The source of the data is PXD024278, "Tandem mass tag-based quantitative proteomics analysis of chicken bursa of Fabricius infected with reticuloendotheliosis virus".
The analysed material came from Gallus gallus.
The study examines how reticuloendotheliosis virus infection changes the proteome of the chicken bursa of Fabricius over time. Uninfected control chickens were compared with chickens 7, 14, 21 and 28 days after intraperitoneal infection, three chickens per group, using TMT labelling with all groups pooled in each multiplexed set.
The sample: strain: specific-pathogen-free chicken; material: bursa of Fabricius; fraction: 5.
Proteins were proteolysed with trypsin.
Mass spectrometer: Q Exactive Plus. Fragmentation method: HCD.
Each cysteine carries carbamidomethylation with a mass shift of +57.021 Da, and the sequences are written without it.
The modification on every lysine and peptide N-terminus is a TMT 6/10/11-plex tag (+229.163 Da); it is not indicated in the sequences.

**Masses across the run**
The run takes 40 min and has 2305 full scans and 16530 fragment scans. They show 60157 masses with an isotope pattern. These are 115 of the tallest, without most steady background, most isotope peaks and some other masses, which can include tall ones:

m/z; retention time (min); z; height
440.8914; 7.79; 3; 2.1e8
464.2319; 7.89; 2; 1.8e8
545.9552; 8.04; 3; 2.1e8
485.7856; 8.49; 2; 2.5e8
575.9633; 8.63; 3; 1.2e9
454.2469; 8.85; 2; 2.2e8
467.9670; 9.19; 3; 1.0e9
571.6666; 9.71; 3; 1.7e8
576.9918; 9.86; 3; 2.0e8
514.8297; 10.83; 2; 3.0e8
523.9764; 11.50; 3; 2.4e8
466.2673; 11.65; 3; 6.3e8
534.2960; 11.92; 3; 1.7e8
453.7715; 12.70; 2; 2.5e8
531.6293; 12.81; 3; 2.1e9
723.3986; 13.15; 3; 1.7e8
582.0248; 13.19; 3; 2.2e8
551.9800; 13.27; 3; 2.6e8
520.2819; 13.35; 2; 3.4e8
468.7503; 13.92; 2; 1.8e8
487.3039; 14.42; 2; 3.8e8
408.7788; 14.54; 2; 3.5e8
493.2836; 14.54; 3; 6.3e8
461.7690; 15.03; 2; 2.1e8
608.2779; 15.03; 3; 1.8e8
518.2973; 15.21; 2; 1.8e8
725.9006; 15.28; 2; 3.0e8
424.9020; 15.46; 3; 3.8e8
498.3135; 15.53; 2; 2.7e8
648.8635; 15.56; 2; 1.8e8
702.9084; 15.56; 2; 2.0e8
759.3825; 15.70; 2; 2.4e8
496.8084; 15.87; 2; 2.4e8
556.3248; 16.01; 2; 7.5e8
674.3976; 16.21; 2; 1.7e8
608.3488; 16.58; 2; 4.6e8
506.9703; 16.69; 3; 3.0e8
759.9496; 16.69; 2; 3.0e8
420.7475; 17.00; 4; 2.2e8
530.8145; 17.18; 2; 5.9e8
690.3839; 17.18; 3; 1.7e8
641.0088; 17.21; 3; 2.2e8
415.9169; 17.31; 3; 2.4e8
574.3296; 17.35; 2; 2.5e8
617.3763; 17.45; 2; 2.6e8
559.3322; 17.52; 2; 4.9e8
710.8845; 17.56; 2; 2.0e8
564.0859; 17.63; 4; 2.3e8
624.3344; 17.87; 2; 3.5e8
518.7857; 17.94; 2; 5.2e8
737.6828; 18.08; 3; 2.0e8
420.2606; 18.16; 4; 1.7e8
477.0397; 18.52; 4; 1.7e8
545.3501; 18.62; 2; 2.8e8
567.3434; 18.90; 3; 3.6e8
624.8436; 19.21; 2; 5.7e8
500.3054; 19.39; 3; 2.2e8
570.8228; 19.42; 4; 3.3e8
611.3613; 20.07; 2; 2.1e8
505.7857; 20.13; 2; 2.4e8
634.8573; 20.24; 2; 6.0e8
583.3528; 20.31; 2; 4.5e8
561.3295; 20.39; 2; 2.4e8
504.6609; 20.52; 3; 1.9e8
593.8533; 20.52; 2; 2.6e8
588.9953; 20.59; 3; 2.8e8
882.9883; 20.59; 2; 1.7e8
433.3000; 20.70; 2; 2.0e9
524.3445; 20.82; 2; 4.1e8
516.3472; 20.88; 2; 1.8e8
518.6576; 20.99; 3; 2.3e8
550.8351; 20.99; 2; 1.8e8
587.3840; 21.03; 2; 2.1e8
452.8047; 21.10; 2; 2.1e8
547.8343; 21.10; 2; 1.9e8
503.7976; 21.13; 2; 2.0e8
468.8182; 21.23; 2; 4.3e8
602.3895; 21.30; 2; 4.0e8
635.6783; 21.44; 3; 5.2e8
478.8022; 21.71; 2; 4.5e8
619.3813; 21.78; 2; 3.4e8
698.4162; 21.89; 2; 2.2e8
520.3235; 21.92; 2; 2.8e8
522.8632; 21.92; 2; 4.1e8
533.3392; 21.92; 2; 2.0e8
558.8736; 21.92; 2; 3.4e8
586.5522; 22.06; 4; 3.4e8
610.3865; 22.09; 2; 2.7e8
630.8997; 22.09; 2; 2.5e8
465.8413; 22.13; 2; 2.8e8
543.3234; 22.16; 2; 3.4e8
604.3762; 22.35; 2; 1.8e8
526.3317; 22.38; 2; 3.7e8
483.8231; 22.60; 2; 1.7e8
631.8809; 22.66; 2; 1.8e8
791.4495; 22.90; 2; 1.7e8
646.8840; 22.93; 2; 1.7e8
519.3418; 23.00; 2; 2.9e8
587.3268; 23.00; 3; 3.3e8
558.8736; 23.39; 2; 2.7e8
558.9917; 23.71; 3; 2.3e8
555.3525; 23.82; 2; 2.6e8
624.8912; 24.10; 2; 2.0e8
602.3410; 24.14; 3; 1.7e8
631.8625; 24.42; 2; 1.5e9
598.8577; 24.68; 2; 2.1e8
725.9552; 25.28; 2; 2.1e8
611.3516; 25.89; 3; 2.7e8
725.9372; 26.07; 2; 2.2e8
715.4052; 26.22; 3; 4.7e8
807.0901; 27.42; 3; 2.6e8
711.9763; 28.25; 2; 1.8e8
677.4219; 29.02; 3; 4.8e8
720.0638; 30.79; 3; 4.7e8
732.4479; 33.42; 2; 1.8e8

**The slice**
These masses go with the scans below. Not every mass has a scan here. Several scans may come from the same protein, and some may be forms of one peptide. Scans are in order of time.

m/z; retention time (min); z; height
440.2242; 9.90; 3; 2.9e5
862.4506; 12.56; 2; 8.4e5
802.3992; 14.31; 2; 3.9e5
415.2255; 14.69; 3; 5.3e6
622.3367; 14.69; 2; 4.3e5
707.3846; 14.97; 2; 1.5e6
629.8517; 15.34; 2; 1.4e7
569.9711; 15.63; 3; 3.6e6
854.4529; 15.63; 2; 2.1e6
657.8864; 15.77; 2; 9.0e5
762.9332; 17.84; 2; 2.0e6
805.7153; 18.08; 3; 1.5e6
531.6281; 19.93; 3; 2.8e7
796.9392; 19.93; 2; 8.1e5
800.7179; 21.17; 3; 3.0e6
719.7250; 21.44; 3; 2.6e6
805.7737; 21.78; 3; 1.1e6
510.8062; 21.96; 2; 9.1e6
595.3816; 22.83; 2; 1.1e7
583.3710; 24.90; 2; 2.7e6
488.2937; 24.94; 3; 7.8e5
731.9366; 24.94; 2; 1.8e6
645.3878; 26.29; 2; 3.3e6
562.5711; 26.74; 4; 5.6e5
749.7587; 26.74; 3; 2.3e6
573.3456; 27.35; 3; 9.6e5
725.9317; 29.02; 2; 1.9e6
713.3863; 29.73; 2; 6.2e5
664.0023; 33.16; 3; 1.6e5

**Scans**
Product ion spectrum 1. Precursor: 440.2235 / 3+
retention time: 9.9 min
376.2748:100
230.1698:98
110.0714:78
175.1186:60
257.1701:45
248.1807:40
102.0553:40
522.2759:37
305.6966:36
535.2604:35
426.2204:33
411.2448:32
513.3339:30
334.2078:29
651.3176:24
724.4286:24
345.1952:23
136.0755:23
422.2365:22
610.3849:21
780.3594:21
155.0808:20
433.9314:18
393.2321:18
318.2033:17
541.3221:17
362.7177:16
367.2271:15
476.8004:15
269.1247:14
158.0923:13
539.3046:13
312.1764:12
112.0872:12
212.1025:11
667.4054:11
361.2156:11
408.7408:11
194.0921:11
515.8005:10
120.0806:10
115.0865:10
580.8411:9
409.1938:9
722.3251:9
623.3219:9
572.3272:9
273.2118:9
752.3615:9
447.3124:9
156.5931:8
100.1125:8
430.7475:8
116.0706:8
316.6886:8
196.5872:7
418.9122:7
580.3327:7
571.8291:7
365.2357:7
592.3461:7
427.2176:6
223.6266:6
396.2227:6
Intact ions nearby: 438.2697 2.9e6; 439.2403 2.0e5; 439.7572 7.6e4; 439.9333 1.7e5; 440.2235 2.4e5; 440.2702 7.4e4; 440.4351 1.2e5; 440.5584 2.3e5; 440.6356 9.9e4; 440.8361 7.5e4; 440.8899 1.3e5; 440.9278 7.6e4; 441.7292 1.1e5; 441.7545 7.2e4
Interpretation: YEEEINHR (confidence 99%)
Source protein: Keratin, type II cytoskeletal 8 (KRT8, A0A8V0ZQC1) (or a close relative)
Peak labels: {"102.06": "imm. E", "110.07": "imm. H", "112.09": "imm. R-NH3", "136.08": "imm. Y", "156.59": "y2++", "158.09": "y1-NH3+", "175.12": "y1+", "230.17": "whole tag", "312.18": "y2+", "365.24": "a1+", "393.23": "b1+", "409.19": "y3-NH3+", "426.22": "y3+", "522.28": "b2+", "539.30": "y4+", "623.32": "a3+", "651.32": "b3+", "752.36": "a4+", "780.36": "b4+"}

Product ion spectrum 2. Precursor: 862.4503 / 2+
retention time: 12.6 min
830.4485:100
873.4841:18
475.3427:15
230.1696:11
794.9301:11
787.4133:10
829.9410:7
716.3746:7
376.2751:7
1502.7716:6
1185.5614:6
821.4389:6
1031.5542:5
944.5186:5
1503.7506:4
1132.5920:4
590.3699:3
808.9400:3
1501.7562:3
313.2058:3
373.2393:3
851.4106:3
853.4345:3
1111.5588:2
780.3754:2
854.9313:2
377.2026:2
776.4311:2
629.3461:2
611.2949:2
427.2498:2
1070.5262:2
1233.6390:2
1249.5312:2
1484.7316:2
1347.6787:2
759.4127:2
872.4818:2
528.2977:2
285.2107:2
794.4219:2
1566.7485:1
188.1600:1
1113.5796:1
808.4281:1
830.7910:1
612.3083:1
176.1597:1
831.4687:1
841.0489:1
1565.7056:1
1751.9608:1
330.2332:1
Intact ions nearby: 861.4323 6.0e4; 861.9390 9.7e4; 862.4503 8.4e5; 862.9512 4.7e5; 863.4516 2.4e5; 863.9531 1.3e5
Interpretation: M(+15.99)NTTSAPGEDVK (confidence 99%)
Source protein: Dedicator of cytokinesis 2 (DOCK2, A0A8V0Y6F6)
Peak labels: {"230.17": "whole tag", "376.28": "y1+", "377.20": "b1+", "427.25": "b2-CH4SO+", "475.34": "y2+", "528.30": "b3-CH4SO+", "590.37": "y3+", "629.35": "b4-CH4SO+", "716.37": "b5-CH4SO+", "759.41": "y5-NH3+", "776.43": "y5+", "780.38": "b5+", "787.41": "b6-CH4SO+", "830.45": "prec-CH4SO++", "851.41": "b6+", "853.43": "prec-H2O++", "873.48": "y6+", "944.52": "y7+", "1031.55": "y8+", "1070.53": "b9-CH4SO+", "1132.59": "y9+", "1185.56": "b10-CH4SO+", "1233.64": "y10+", "1347.68": "y11+"}

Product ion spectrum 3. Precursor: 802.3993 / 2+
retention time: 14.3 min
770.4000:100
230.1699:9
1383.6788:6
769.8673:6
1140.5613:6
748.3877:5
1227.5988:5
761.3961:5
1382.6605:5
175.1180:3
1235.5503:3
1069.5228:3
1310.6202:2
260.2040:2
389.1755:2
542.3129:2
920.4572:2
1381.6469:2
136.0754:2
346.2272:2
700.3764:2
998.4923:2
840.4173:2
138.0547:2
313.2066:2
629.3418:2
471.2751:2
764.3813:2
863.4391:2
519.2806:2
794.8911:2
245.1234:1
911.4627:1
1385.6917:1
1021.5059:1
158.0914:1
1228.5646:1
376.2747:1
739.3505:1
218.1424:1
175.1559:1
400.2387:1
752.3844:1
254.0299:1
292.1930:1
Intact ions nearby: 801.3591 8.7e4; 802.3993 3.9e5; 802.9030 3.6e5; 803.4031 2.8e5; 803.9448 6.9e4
Interpretation: M(+15.99)SAASAYGTLSGSR (confidence 90%)
Source protein: Keratin, type II cytoskeletal 8 (KRT8, A0A8V0ZQC1) (or a close relative)
Peak labels: {"136.08": "imm. Y", "158.09": "y1-NH3+", "175.12": "y1+", "230.17": "whole tag", "245.12": "y2-NH3+", "389.18": "y4-NH3+", "400.24": "b2-CH4SO+", "471.28": "b3-CH4SO+", "519.28": "y5+", "542.31": "b4-CH4SO+", "629.34": "b5-CH4SO+", "700.38": "b6-CH4SO+", "764.38": "b6+", "770.40": "prec-CH4SO++", "840.42": "y8+", "863.44": "b7-CH4SO+", "911.46": "y9+", "998.49": "y10+", "1021.51": "b9-CH4SO+", "1069.52": "y11+", "1140.56": "y12+", "1227.60": "y13+"}

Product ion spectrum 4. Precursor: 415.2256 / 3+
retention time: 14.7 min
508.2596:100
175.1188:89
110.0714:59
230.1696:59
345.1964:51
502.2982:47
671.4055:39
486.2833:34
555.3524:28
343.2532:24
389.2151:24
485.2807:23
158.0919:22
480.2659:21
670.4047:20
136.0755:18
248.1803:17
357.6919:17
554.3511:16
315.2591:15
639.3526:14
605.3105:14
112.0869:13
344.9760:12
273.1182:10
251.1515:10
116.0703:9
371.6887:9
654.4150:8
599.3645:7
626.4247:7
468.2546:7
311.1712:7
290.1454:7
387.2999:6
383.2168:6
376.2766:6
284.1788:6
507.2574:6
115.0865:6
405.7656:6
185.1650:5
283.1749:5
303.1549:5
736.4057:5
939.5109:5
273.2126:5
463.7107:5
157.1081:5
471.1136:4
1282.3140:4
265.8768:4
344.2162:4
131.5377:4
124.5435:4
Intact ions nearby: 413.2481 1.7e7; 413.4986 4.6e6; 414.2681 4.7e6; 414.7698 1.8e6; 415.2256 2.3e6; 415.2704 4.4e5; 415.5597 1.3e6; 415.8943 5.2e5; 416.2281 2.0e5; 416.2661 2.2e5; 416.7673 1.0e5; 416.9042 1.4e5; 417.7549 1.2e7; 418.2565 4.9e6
Interpretation: DYPHLVDR (confidence 99%)
Source protein: Dedicator of cytokinesis 2 (DOCK2, A0A8V0Y6F6)
Peak labels: {"110.07": "imm. H", "112.09": "imm. R-NH3", "136.08": "imm. Y", "157.11": "y1-H2O+", "158.09": "y1-NH3+", "175.12": "y1+", "230.17": "whole tag", "251.15": "internal-HL", "273.12": "y2-NH3+", "290.15": "y2+", "345.20": "b1+", "371.69": "b4++", "389.22": "y3+", "480.27": "a2+", "502.30": "y4+", "508.26": "b2+", "605.31": "b3+", "639.35": "y5+", "736.41": "y6+"}

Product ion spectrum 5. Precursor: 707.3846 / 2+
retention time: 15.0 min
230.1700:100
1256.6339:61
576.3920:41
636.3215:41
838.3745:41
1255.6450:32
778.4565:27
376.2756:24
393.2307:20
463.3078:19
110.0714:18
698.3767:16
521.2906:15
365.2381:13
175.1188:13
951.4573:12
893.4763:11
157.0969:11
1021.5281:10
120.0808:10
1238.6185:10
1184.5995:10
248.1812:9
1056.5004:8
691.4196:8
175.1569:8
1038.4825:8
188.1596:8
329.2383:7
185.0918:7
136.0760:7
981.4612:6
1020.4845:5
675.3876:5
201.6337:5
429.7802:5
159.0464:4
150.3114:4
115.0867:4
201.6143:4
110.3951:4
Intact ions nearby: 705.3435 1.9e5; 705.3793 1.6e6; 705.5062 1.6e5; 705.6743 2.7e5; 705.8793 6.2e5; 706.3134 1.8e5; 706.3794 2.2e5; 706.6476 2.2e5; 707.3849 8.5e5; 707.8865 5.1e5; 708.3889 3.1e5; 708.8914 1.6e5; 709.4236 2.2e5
Interpretation: YQDSDLSK (confidence 99%)
Source protein: Forkhead box protein N3 (FOXN3, A0A8V0YXQ2)
Peak labels: {"136.08": "imm. Y", "230.17": "whole tag", "365.24": "a1+", "376.28": "y1+", "393.23": "b1+", "463.31": "y2+", "521.29": "b2+", "576.39": "y3+", "636.32": "b3+", "691.42": "y4+", "698.38": "prec-H2O++", "778.46": "y5+", "838.37": "b5+", "893.48": "y6+", "951.46": "b6+", "1020.48": "b7-H2O+", "1021.53": "y7+", "1038.48": "b7+"}

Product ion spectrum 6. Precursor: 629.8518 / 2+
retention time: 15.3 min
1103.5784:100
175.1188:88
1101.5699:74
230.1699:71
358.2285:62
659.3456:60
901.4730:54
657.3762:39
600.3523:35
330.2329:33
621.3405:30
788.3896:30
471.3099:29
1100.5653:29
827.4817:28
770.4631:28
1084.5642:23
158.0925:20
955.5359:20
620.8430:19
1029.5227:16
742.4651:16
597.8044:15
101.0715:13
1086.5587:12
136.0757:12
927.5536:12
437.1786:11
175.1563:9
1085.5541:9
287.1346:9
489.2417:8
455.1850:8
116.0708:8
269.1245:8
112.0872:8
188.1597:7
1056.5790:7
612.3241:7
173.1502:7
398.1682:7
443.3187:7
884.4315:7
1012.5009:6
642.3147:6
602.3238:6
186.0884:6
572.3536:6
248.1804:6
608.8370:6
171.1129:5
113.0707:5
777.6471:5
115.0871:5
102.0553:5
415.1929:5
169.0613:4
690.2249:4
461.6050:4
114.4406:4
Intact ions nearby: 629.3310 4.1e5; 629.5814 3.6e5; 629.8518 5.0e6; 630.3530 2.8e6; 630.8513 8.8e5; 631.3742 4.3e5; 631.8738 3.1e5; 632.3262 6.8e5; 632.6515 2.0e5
Interpretation: QLEGLGQER (confidence 99%)
Source protein: Keratin, type II cytoskeletal 8 (KRT8, A0A8V0ZQC1) (or a close relative)
Peak labels: {"101.07": "imm. Q", "102.06": "imm. E", "112.09": "imm. R-NH3", "158.09": "y1-NH3+", "171.11": "internal-GL", "175.12": "y1+", "186.09": "internal-GQ", "230.17": "whole tag", "287.13": "y2-NH3+", "330.23": "a1+", "358.23": "b1+", "415.19": "y3-NH3+", "443.32": "a2+", "471.31": "b2+", "489.24": "y4+", "600.35": "b3+", "602.32": "y5+", "620.84": "prec-H2O++", "621.34": "prec-NH3++", "642.31": "y6-NH3+", "657.38": "b4+", "659.35": "y6+", "742.47": "a5+", "770.46": "b5+", "788.39": "y7+", "827.48": "b6+", "901.47": "y8+", "955.54": "b7+"}

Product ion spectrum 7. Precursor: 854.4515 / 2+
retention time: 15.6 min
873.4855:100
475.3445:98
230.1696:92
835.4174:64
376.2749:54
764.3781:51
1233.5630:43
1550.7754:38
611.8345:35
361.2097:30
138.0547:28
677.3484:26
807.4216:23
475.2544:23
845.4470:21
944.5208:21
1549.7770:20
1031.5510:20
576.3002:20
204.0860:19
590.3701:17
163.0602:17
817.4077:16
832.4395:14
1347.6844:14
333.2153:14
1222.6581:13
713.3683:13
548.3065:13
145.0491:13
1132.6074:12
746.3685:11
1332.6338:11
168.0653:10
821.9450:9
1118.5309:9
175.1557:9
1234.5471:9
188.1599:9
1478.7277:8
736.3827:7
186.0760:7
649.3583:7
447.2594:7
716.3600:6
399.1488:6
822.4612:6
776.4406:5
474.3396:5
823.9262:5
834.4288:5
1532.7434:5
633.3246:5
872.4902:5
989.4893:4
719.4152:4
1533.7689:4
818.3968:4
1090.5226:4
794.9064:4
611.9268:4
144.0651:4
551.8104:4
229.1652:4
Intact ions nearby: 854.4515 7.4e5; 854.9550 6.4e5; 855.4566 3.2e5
Compared with scan 2, the neutral mass is about 16.00 Da lighter. Recurring here: that scan's y2+, y3+, y5+, y6+, y7+, y8+, y9+ and y11+. Moved by the same mass: that scan's b1+ to 361.21, b5+ to 764.38, b6+ to 835.42.
Interpretation: MNTTSAPGEDVK (confidence 99%)
Source protein: Dedicator of cytokinesis 2 (DOCK2, A0A8V0Y6F6)
Peak labels: {"230.17": "whole tag", "333.22": "a1+", "361.21": "b1+", "376.27": "y1+", "399.15": "internal-PGED", "447.26": "a2+", "475.25": "b2+", "475.34": "y2+", "548.31": "a3+", "576.30": "b3+", "590.37": "y3+", "677.35": "b4+", "719.42": "y4+", "736.38": "a5+", "746.37": "b5-H2O+", "764.38": "b5+", "776.44": "y5+", "807.42": "a6+", "817.41": "b6-H2O+", "818.40": "b6-NH3+", "835.42": "b6+", "845.45": "prec-H2O++", "873.49": "y6+", "944.52": "y7+", "989.49": "b8+", "1031.55": "y8+", "1118.53": "b9+", "1132.61": "y9+", "1233.56": "b10+", "1332.63": "b11+", "1347.68": "y11+"}

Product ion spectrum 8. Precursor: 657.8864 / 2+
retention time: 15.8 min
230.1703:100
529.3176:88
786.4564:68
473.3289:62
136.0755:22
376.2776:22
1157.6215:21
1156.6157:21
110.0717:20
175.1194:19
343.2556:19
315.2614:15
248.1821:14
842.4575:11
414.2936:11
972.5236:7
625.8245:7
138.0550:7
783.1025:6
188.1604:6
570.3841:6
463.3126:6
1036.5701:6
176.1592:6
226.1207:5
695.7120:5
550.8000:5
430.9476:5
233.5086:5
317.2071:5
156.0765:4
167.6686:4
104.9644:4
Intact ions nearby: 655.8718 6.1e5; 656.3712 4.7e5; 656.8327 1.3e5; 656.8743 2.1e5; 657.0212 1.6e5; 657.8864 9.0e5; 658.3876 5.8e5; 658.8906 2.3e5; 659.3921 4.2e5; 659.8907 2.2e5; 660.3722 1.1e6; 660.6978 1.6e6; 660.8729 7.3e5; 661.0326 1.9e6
Interpretation: IADPSEPK (confidence 98%)
Source protein: Regulator of telomere elongation helicase 1 (RTEL1, A0A8V0ZVY2)
Peak labels: {"230.17": "whole tag", "315.26": "a1+", "343.26": "b1+", "376.28": "y1+", "414.29": "b2+", "473.33": "y2+", "529.32": "b3+", "786.46": "y5+", "842.46": "b6+", "972.52": "y7+"}

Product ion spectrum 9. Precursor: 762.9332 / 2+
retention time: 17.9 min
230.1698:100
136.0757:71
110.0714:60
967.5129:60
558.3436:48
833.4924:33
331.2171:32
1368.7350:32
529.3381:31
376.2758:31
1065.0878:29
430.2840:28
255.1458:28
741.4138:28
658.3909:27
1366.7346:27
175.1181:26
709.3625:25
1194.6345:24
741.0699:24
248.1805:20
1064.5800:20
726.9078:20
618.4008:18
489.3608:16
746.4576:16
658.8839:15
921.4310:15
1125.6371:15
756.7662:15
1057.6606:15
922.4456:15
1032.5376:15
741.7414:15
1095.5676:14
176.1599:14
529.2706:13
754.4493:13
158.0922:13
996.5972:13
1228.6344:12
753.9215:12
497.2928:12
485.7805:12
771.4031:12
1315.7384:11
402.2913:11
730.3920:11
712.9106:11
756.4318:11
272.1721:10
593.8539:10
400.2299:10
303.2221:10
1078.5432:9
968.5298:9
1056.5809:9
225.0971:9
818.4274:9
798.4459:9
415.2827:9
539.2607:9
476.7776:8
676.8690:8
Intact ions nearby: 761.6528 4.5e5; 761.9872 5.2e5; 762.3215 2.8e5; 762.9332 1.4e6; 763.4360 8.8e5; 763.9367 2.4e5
Interpretation: TVQPVLEEQPR (confidence 99%)
Source protein: Dedicator of cytokinesis 2 (DOCK2, A0A8V0Y6F6)
Peak labels: {"158.09": "y1-NH3+", "175.12": "y1+", "230.17": "whole tag", "255.15": "y2-NH3+", "272.17": "y2+", "303.22": "a1+", "331.22": "b1+", "400.23": "y3+", "402.29": "a2+", "430.28": "b2+", "529.27": "y4+", "558.34": "b3+", "753.92": "prec-H2O++", "771.40": "y6+", "967.51": "y8+", "996.60": "b7+", "1078.54": "y9-NH3+", "1095.57": "y9+", "1125.64": "b8+", "1194.63": "y10+"}

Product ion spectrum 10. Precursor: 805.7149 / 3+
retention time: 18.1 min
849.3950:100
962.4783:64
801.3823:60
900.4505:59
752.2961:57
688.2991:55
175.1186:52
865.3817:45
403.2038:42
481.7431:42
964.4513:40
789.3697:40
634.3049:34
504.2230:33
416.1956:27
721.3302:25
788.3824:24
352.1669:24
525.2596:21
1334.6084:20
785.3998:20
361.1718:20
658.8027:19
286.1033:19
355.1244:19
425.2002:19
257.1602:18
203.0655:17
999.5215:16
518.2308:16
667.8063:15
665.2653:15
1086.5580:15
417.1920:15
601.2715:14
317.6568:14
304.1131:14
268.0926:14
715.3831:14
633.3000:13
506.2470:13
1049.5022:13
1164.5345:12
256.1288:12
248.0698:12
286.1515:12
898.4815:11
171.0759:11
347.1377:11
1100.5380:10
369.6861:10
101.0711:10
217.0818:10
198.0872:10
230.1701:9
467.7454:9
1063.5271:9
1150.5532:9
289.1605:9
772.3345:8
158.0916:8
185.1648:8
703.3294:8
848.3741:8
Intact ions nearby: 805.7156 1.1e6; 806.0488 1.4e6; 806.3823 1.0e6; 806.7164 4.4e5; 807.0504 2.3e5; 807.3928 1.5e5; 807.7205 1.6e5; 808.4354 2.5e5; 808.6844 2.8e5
Interpretation: EM(+15.99)QSQISDTSVVLSM(+15.99)DNNR (confidence 99%)
Source protein: Keratin, type II cytoskeletal 8 (KRT8, A0A8V0ZQC1) (or a close relative)
Peak labels: {"101.07": "imm. Q", "158.09": "y1-NH3+", "175.12": "y1+", "203.07": "internal-SD", "217.08": "internal-DT", "230.17": "whole tag", "286.10": "internal-SDT-H2O", "289.16": "y2+", "304.11": "internal-SDT", "403.20": "y3+", "506.25": "b2+", "518.23": "y4+", "601.27": "y5-CH4SO+", "634.30": "b3+", "665.27": "y5+", "688.30": "y6-CH4SO+", "703.33": "b4-H2O+", "721.33": "b4+", "752.30": "y6+", "785.40": "b5-CH4SO+", "801.38": "y7-CH4SO+", "849.40": "b5+", "865.38": "y7+", "898.48": "b6-CH4SO+", "900.45": "y8-CH4SO+", "962.48": "b6+", "964.45": "y8+", "999.52": "y9-CH4SO+", "1049.50": "b7+", "1063.53": "y9+", "1086.56": "y10-CH4SO+", "1100.54": "b8-CH4SO+", "1150.55": "y10+", "1164.53": "b8+", "1334.61": "b10-H2O+"}

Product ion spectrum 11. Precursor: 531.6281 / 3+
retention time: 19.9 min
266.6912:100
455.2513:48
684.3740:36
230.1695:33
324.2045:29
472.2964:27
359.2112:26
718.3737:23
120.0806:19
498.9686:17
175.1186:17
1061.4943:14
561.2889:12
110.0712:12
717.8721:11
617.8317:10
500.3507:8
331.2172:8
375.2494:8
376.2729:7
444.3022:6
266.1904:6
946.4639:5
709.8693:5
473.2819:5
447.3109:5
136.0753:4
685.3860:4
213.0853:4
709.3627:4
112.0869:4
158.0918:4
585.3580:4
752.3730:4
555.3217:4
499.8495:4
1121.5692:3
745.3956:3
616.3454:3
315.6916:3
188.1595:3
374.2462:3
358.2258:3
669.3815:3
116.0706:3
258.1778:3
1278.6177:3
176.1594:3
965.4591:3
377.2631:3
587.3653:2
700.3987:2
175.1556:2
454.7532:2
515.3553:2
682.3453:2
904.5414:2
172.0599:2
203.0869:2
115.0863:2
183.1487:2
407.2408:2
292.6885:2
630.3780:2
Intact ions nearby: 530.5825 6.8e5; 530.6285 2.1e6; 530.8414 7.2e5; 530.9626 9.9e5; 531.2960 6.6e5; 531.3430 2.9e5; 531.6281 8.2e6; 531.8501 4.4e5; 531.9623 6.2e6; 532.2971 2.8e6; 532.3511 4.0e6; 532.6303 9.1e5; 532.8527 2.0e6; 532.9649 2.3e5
Interpretation: ELPDFDDKR (confidence 99%)
Source protein: Dedicator of cytokinesis 2 (DOCK2, A0A8V0Y6F6)
Peak labels: {"112.09": "imm. R-NH3", "120.08": "imm. F", "158.09": "y1-NH3+", "175.12": "y1+", "213.09": "internal-PD", "230.17": "whole tag", "258.18": "y2-NH3++", "266.69": "y2++", "315.69": "y3-NH3++", "324.20": "y3++", "331.22": "a1+", "359.21": "b1+", "444.30": "a2+", "455.25": "y5++", "472.30": "b2+", "561.29": "y7++", "617.83": "y8++", "630.38": "y3-NH3+", "684.37": "b4+", "745.40": "y4-NH3+", "946.46": "b6+", "1061.49": "b7+", "1121.57": "y7+"}

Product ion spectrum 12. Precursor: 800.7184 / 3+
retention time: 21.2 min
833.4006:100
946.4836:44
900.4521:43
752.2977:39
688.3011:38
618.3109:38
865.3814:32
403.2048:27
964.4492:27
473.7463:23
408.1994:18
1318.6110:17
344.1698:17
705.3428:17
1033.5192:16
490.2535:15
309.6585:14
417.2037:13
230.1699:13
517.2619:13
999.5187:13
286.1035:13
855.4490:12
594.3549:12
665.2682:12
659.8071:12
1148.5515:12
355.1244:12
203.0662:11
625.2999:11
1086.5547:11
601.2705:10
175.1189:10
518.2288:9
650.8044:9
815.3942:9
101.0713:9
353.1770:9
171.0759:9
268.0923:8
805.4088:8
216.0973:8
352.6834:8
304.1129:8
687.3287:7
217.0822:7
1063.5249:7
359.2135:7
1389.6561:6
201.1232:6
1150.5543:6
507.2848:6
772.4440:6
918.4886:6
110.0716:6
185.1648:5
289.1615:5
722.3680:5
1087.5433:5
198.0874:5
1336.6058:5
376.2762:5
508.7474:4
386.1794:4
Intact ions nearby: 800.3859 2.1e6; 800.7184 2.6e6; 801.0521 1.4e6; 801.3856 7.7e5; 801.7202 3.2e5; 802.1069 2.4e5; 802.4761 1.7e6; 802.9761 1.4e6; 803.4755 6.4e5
Interpretation: EMQSQISDTSVVLSM(+15.99)DNNR as its M+1 isotope (confidence 99%)
Source protein: Keratin, type II cytoskeletal 8 (KRT8, A0A8V0ZQC1) (or a close relative)
Peak labels: {"101.07": "imm. Q", "175.12": "y1+", "198.09": "internal-QS-H2O", "201.12": "internal-IS", "203.07": "internal-SD", "216.10": "internal-QS", "217.08": "internal-DT", "230.17": "whole tag", "286.10": "internal-SDT-H2O", "289.16": "y2+", "304.11": "internal-SDT", "359.21": "b1+", "386.18": "y3-NH3+", "403.20": "y3+", "490.25": "b2+", "518.23": "y4+", "601.27": "y5-CH4SO+", "618.31": "b3+", "665.27": "y5+", "687.33": "b4-H2O+", "688.30": "y6-CH4SO+", "705.34": "b4+", "752.30": "y6+", "805.41": "a5+", "815.39": "b5-H2O+", "833.40": "b5+", "865.38": "y7+", "900.45": "y8-CH4SO+", "918.49": "a6+", "946.48": "b6+", "964.45": "y8+", "999.52": "y9-CH4SO+", "1033.52": "b7+", "1063.52": "y9+", "1086.55": "y10-CH4SO+", "1148.55": "b8+", "1150.55": "y10+", "1318.61": "b10-H2O+", "1389.66": "y13-CH4SO+"}

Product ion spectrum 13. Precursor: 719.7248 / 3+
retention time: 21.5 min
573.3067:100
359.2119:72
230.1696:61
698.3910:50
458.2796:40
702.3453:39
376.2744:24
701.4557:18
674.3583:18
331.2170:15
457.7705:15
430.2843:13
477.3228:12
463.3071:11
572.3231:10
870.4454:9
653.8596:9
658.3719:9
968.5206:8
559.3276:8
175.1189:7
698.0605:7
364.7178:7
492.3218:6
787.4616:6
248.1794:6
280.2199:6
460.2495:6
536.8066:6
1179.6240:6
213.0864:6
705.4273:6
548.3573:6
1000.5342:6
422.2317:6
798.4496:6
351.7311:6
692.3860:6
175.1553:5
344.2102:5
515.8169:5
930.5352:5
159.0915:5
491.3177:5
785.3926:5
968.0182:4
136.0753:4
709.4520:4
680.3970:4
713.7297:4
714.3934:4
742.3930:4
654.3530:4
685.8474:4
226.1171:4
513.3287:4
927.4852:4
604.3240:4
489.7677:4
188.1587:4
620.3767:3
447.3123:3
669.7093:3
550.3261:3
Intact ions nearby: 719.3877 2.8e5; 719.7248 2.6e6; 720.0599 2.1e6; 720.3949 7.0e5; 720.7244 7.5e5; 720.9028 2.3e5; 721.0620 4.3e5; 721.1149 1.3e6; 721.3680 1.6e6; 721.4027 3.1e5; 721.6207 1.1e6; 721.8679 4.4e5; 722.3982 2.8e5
Interpretation: KM(+15.99)EDASAYLTLPSTR (confidence 90%)
Source protein: Dedicator of cytokinesis 2 (DOCK2, A0A8V0Y6F6)
Peak labels: {"136.08": "imm. Y", "175.12": "y1+", "230.17": "whole tag", "460.25": "y4+", "489.77": "b4++", "604.32": "b7++", "685.85": "b8++", "698.39": "prec-CH4SO+++", "713.73": "prec-H2O+++", "742.39": "b9++", "787.46": "y7+", "1179.62": "y11+"}

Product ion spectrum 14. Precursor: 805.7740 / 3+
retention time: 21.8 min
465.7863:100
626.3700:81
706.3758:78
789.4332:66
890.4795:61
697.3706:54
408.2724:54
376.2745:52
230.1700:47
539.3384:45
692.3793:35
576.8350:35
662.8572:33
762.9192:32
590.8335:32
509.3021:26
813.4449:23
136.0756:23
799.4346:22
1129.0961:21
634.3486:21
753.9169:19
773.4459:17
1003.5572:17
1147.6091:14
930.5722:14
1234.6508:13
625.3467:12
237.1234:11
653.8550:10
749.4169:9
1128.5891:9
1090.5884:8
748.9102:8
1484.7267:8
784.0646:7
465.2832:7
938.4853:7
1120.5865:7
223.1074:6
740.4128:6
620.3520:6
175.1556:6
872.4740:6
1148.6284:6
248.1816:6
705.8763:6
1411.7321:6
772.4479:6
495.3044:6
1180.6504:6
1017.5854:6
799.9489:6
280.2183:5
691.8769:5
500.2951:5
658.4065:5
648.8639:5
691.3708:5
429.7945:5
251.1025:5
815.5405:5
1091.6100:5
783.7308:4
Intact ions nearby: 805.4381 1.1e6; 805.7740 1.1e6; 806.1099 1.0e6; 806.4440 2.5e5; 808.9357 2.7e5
Interpretation: KLDDSYSGSLTYSYK as its M+1 isotope (confidence 99%)
Source protein: DNA helicase (V9GW36)
Peak labels: {"136.08": "imm. Y", "223.11": "internal-SY-CO", "230.17": "whole tag", "251.10": "internal-SY", "376.27": "y1+", "408.27": "b3++", "465.79": "b4++", "500.30": "b5-H2O++", "509.30": "b5++", "539.34": "y2+", "590.83": "b6++", "625.35": "b7-H2O++", "626.37": "y3+", "634.35": "b7++", "653.86": "b8-H2O++", "662.86": "b8++", "697.37": "b9-H2O++", "706.38": "b9++", "753.92": "b10-H2O++", "762.92": "b10++", "789.43": "y4+", "799.43": "prec-H2O+++", "813.44": "b11++", "815.54": "b3+", "872.47": "y5-H2O+", "890.48": "y5+", "930.57": "b4+", "938.49": "b13++", "1003.56": "y6+", "1017.59": "b5+", "1090.59": "y7+", "1147.61": "y8+", "1180.65": "b6+", "1234.65": "y9+", "1411.73": "b9+", "1484.73": "y11+"}

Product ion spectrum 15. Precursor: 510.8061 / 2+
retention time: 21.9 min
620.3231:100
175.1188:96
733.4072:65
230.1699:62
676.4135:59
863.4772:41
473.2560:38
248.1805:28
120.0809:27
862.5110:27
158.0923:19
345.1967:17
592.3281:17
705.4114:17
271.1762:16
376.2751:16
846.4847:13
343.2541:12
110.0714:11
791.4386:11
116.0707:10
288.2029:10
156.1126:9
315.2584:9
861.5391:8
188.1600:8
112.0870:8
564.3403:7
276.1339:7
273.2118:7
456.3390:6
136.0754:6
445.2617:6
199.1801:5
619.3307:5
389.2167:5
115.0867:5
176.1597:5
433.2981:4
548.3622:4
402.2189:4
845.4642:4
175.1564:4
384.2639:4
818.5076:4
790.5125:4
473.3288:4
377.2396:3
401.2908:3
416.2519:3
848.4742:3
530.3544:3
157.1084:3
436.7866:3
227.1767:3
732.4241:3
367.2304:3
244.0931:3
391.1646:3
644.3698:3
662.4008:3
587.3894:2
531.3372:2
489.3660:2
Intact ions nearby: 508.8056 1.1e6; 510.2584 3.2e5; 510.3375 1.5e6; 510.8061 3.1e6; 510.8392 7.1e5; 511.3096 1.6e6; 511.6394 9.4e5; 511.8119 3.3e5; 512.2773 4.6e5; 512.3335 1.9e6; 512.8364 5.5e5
Interpretation: DGAFLIR (confidence 50%) or DGAFLLR (confidence 50%)
Source protein: KIAA1217 (KIAA1217, A0A8V0XQ45)
Peak labels (best match): {"112.09": "imm. R-NH3", "120.08": "imm. F", "157.11": "y1-H2O+", "158.09": "y1-NH3+", "175.12": "y1+", "199.18": "internal-LI-CO", "227.18": "internal-LI", "230.17": "whole tag", "271.18": "y2-NH3+", "276.13": "internal-GAF", "288.20": "y2+", "345.20": "b1+", "384.26": "y3-NH3+", "389.22": "internal-GAFL", "401.29": "y3+", "402.22": "b2+", "445.26": "a3+", "473.26": "b3+", "592.33": "a4+", "620.32": "b4+", "676.41": "y6+", "705.41": "a5+", "733.41": "b5+", "846.48": "b6+"}

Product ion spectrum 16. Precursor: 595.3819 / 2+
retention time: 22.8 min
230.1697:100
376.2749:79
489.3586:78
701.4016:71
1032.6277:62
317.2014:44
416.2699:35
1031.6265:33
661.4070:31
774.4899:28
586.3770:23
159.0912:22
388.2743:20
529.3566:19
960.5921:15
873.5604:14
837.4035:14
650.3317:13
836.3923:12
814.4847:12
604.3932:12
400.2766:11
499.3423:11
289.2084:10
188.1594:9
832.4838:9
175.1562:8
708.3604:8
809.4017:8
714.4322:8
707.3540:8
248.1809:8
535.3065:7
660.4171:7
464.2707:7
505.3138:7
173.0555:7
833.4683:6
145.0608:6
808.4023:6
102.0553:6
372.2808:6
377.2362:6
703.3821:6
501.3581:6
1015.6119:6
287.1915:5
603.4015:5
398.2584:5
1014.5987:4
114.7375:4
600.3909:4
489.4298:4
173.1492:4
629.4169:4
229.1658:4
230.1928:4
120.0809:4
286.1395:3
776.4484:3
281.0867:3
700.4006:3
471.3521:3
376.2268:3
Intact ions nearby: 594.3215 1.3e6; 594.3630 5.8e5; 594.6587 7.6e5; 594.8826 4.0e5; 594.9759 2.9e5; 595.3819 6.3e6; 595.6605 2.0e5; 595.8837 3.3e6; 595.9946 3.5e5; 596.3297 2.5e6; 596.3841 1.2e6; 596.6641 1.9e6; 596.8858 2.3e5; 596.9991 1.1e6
Interpretation: SVLGDIK (confidence 90%)
Source protein: DNA helicase (V9GW36)
Peak labels: {"145.06": "internal-GD-CO", "173.06": "internal-GD", "230.17": "whole tag", "286.14": "internal-LGD", "289.21": "a1+", "317.20": "b1+", "376.27": "y1+", "388.27": "a2+", "398.26": "b2-H2O+", "416.27": "b2+", "489.36": "y2+", "501.36": "a3+", "529.36": "b3+", "586.38": "b4+", "661.41": "y4+", "701.40": "b5+", "774.49": "y5+", "814.48": "b6+", "873.56": "y6+"}

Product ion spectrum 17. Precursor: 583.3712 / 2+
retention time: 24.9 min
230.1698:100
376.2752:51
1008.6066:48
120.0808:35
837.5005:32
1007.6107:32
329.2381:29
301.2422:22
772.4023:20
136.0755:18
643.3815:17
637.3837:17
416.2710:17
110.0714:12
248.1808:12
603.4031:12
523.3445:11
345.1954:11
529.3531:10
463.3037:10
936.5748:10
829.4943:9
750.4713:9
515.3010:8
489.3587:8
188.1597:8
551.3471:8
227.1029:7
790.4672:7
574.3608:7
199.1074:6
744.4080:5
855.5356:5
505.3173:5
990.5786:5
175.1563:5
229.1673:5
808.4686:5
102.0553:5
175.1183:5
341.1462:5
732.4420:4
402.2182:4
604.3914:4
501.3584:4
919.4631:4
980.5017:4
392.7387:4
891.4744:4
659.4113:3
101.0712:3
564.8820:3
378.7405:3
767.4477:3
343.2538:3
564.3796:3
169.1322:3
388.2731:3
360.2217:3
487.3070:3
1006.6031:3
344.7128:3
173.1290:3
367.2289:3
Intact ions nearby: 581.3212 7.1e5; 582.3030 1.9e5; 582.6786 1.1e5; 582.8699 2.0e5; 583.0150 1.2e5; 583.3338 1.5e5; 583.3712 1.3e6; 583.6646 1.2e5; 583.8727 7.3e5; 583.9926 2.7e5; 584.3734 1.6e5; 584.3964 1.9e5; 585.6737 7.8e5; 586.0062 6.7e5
Interpretation: no peptide assigned

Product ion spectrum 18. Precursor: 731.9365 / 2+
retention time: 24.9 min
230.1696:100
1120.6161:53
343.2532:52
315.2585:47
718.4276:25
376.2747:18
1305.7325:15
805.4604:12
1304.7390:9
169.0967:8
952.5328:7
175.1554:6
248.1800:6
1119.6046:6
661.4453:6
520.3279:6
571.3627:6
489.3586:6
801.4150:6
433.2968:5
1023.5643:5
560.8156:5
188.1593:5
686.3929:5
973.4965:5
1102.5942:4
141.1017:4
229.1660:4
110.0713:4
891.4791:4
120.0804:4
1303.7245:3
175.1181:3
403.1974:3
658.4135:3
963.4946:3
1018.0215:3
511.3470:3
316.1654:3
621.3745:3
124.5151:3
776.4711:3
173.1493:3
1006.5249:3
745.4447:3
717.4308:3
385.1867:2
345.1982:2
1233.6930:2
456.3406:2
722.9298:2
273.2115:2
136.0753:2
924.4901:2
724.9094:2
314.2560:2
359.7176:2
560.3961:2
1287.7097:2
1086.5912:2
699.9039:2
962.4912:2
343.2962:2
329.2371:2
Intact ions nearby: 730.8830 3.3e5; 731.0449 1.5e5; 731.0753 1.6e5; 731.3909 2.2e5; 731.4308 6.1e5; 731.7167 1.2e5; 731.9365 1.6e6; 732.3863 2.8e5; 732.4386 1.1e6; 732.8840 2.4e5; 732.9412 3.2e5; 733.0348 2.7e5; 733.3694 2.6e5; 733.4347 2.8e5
Interpretation: IPAFSPTSGK (confidence 99%)
Source protein: KIAA1217 (KIAA1217, A0A8V0XQ45)
Peak labels: {"120.08": "imm. F", "141.10": "internal-PA-CO", "169.10": "internal-PA", "230.17": "whole tag", "315.26": "a1+", "316.17": "internal-PAF", "343.25": "b1+", "359.72": "y5++", "376.27": "y1+", "403.20": "internal-PAFS", "433.30": "y2+", "511.35": "b3+", "520.33": "y3+", "560.82": "y9++", "621.37": "y4+", "658.41": "b4+", "718.43": "y5+", "722.93": "prec-H2O++", "745.44": "b5+", "805.46": "y6+", "952.53": "y7+", "1023.56": "y8+", "1120.62": "y9+"}

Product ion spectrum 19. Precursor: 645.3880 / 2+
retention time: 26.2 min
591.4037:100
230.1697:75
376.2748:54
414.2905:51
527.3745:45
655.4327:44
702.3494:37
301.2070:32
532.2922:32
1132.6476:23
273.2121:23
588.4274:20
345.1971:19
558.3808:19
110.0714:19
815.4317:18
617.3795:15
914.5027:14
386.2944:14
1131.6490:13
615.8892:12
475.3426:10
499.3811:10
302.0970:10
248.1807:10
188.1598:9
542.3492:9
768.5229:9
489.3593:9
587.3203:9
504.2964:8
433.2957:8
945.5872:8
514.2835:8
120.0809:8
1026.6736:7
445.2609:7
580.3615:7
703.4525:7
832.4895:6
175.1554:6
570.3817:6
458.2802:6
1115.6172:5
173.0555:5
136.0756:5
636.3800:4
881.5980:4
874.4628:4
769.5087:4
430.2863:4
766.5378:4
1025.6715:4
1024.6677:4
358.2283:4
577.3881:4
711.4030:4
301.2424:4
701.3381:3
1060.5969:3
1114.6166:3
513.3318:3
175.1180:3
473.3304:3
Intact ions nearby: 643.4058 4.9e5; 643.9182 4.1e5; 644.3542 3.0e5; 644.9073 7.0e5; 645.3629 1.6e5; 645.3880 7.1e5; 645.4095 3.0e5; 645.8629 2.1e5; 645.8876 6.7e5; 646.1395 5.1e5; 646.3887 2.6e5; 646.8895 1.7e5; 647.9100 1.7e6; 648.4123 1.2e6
Interpretation: DIEDLVK (confidence 80%) or DLEDLVK (confidence 20%)
Source protein: Regulator of telomere elongation helicase 1 (RTEL1, A0A8V0ZVY2)
Peak labels (best match): {"230.17": "whole tag", "345.20": "b1+", "376.27": "y1+", "430.29": "a2+", "458.28": "b2+", "475.34": "y2+", "587.32": "b3+", "588.43": "y3+", "636.38": "prec-H2O++", "702.35": "b4+", "703.45": "y4+", "815.43": "b5+", "832.49": "y5+", "914.50": "b6+", "945.59": "y6+"}

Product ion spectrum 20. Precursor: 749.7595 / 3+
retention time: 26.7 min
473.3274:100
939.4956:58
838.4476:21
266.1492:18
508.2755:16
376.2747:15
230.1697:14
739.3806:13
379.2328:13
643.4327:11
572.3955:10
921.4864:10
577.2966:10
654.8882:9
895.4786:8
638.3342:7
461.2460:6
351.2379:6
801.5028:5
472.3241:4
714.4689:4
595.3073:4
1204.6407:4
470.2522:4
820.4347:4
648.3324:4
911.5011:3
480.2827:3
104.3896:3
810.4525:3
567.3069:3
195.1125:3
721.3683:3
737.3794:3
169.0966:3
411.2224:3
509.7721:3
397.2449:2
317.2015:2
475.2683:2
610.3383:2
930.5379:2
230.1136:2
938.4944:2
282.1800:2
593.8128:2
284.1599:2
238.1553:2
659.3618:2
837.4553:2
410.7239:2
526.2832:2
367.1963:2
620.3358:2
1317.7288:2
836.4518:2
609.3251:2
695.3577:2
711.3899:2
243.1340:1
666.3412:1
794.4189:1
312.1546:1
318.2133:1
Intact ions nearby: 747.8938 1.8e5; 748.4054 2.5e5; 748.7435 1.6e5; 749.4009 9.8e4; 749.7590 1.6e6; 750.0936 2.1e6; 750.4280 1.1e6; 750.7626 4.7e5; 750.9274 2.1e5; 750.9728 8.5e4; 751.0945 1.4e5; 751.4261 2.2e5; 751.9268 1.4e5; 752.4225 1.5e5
Interpretation: STGYTVTPPALESAAVPK (confidence 99%)
Source protein: Keratin, type II cytoskeletal 8 (KRT8, A0A8V0ZQC1) (or a close relative)
Peak labels: {"169.10": "internal-PA", "195.11": "internal-PP", "230.11": "internal-SAA", "230.17": "whole tag", "243.13": "internal-LE", "266.15": "internal-PPA", "282.18": "internal-PAL", "317.20": "b1+", "367.20": "internal-TPPA", "376.27": "y1+", "379.23": "internal-PPAL", "411.22": "internal-PALE", "473.33": "y2+", "475.27": "b3+", "508.28": "internal-PPALE", "572.40": "y3+", "595.31": "internal-PPALES", "610.34": "a4+", "638.33": "b4+", "643.43": "y4+", "654.89": "y11++", "711.39": "a5+", "714.47": "y5+", "721.37": "b5-H2O+", "739.38": "b5+", "801.50": "y6+", "810.45": "a6+", "820.43": "b6-H2O+", "838.45": "b6+", "911.50": "a7+", "921.49": "b7-H2O+", "930.54": "y7+", "939.50": "b7+", "1204.64": "b10+", "1317.73": "b11+"}

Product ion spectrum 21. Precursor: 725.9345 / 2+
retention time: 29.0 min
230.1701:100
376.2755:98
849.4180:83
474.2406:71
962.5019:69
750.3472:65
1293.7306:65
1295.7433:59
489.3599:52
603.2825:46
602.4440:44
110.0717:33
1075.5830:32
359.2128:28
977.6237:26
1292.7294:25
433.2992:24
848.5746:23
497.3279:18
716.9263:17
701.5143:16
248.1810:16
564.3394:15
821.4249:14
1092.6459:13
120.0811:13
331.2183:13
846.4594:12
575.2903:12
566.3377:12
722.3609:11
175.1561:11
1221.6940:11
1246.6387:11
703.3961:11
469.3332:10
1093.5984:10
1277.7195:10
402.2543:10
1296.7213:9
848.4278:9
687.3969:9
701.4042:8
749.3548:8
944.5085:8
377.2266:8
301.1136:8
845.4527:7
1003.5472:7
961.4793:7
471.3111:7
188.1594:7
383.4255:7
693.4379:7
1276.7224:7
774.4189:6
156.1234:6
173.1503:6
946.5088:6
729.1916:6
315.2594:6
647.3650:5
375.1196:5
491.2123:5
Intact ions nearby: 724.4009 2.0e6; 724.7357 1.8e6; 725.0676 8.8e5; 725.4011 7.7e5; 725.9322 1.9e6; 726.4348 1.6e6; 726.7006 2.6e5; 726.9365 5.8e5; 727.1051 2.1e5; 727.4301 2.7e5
Interpretation: EN(+0.98)EFVLLK (confidence 40%) or EN(+0.98)EFVLIK (confidence 40%) or EN(+0.98)EFVILK (confidence 20%)
Source protein: Keratin, type II cytoskeletal 8 (KRT8, A0A8V0ZQC1) (or a close relative)
Peak labels (best match): {"120.08": "imm. F", "230.17": "whole tag", "331.22": "a1+", "359.21": "b1+", "376.28": "y1+", "474.24": "b2+", "489.36": "y2+", "491.21": "internal-N(+0.98)EFV", "575.29": "a3+", "602.44": "y3+", "603.28": "b3+", "701.51": "y4+", "716.93": "prec-H2O++", "722.36": "a4+", "750.35": "b4+", "821.42": "a5+", "848.57": "y5+", "849.42": "b5+", "962.50": "b6+", "977.62": "y6+", "1075.58": "b7+", "1092.65": "y7+"}

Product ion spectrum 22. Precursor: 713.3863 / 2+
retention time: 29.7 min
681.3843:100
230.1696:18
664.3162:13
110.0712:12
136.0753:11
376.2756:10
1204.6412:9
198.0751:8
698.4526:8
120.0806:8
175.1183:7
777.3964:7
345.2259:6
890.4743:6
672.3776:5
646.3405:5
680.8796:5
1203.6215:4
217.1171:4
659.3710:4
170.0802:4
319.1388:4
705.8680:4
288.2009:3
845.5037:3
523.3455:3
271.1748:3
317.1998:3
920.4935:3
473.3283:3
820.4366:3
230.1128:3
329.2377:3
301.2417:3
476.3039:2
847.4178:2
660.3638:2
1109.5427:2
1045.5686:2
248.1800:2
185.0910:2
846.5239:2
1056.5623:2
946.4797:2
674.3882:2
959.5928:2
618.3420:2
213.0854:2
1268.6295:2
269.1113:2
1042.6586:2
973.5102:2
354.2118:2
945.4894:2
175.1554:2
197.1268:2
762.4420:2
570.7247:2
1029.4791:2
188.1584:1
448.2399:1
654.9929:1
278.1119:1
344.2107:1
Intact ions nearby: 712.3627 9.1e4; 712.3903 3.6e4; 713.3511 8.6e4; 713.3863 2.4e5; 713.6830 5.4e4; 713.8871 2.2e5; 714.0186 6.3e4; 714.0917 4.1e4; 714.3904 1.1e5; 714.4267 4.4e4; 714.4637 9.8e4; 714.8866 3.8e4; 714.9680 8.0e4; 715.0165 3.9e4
Interpretation: SMTDILTM(+15.99)LR (confidence 90%)
Source protein: KIAA1217 (KIAA1217, A0A8V0XQ45)
Peak labels: {"175.12": "y1+", "230.17": "whole tag", "271.17": "y2-NH3+", "288.20": "y2+", "317.20": "b1+", "448.24": "b2+", "664.32": "b4+", "681.38": "prec-CH4SO++", "698.45": "y6-CH4SO+", "762.44": "y6+", "777.40": "b5+", "890.47": "b6+", "973.51": "b7-H2O+", "1045.57": "y9-CH4SO+"}

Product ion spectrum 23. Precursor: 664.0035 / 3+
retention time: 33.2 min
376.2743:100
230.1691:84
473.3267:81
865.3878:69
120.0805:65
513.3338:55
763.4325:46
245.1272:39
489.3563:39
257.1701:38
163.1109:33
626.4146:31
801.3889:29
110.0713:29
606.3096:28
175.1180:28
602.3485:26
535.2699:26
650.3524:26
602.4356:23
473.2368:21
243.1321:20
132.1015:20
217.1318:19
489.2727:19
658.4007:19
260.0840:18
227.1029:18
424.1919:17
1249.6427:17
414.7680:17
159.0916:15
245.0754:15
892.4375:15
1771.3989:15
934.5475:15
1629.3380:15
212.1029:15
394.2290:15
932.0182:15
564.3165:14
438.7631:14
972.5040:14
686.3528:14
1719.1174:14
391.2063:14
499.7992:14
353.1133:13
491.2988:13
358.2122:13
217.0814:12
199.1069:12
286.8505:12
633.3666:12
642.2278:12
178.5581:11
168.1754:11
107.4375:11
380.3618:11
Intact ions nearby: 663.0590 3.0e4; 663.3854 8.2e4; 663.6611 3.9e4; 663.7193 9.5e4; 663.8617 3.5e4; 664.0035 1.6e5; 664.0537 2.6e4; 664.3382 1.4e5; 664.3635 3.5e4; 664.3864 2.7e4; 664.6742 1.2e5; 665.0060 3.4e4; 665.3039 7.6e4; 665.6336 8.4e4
Interpretation: none found

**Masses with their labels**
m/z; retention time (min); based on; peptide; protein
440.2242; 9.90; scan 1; YEEEINHR; KRT8 (or a close relative)
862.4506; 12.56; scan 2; M(+15.99)NTTSAPGEDVK; DOCK2
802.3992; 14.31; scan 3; M(+15.99)SAASAYGTLSGSR; KRT8 (or a close relative)
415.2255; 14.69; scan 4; DYPHLVDR; DOCK2
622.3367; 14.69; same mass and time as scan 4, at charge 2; DYPHLVDR; DOCK2
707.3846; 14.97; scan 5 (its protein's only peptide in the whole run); YQDSDLSK; FOXN3 (rests on one peptide)
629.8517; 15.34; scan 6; QLEGLGQER; KRT8 (or a close relative)
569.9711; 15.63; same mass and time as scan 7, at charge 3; MNTTSAPGEDVK; DOCK2
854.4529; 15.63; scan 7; MNTTSAPGEDVK; DOCK2
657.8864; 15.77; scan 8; IADPSEPK; RTEL1
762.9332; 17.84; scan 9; TVQPVLEEQPR; DOCK2
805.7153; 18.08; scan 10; EM(+15.99)QSQISDTSVVLSM(+15.99)DNNR; KRT8 (or a close relative)
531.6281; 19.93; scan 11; ELPDFDDKR; DOCK2
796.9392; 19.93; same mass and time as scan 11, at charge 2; ELPDFDDKR; DOCK2
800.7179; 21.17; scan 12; EMQSQISDTSVVLSM(+15.99)DNNR as its M+1 isotope; KRT8 (or a close relative)
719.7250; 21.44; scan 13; KM(+15.99)EDASAYLTLPSTR; DOCK2
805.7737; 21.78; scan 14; KLDDSYSGSLTYSYK as its M+1 isotope; DNA helicase (V9GW36)
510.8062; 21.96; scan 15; DGAFLIR (I or L uncertain); KIAA1217 (A0A8V0XQ45)
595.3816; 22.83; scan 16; SVLGDIK; DNA helicase (V9GW36)
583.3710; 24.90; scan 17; not assigned; -
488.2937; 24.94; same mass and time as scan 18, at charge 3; IPAFSPTSGK; KIAA1217 (A0A8V0XQ45)
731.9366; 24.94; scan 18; IPAFSPTSGK; KIAA1217 (A0A8V0XQ45)
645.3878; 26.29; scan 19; DIEDLVK (I or L uncertain); RTEL1
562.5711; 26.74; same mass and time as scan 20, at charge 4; STGYTVTPPALESAAVPK; KRT8 (or a close relative)
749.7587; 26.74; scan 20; STGYTVTPPALESAAVPK; KRT8 (or a close relative)
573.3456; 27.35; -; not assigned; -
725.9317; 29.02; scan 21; EN(+0.98)EFVLLK (I or L uncertain); KRT8 (or a close relative)
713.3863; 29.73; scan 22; SMTDILTM(+15.99)LR; KIAA1217 (A0A8V0XQ45)
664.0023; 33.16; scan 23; not assigned; -

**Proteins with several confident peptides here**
- Scans 1, 3, 6, 10, 12, 20 and 21: 6 peptides of Keratin, type II cytoskeletal 8 (KRT8, A0A8V0ZQC1). These scans cover residues 34-47, 152-160, 181-188, 192-199, 236-254 and 433-450 of its 476 residues.
- Scans 2, 4, 7, 9, 11 and 13: 5 peptides of Dedicator of cytokinesis 2 (DOCK2, A0A8V0Y6F6). These scans cover residues 409-416, 571-585, 1399-1410, 1421-1431 and 1632-1640 of its 1848 residues.
- Scans 8 and 19: 2 peptides of Regulator of telomere elongation helicase 1 (RTEL1, A0A8V0ZVY2). These scans cover residues 193-199 and 898-905 of its 1307 residues.
- Scans 14 and 16: 2 peptides of DNA helicase (V9GW36). These scans cover residues 330-344 and 397-403 of its 2420 residues.
- Scans 15, 18 and 22: 3 peptides of KIAA1217 (KIAA1217, A0A8V0XQ45). These scans cover residues 743-749, 799-808 and 1802-1811 of its 1942 residues.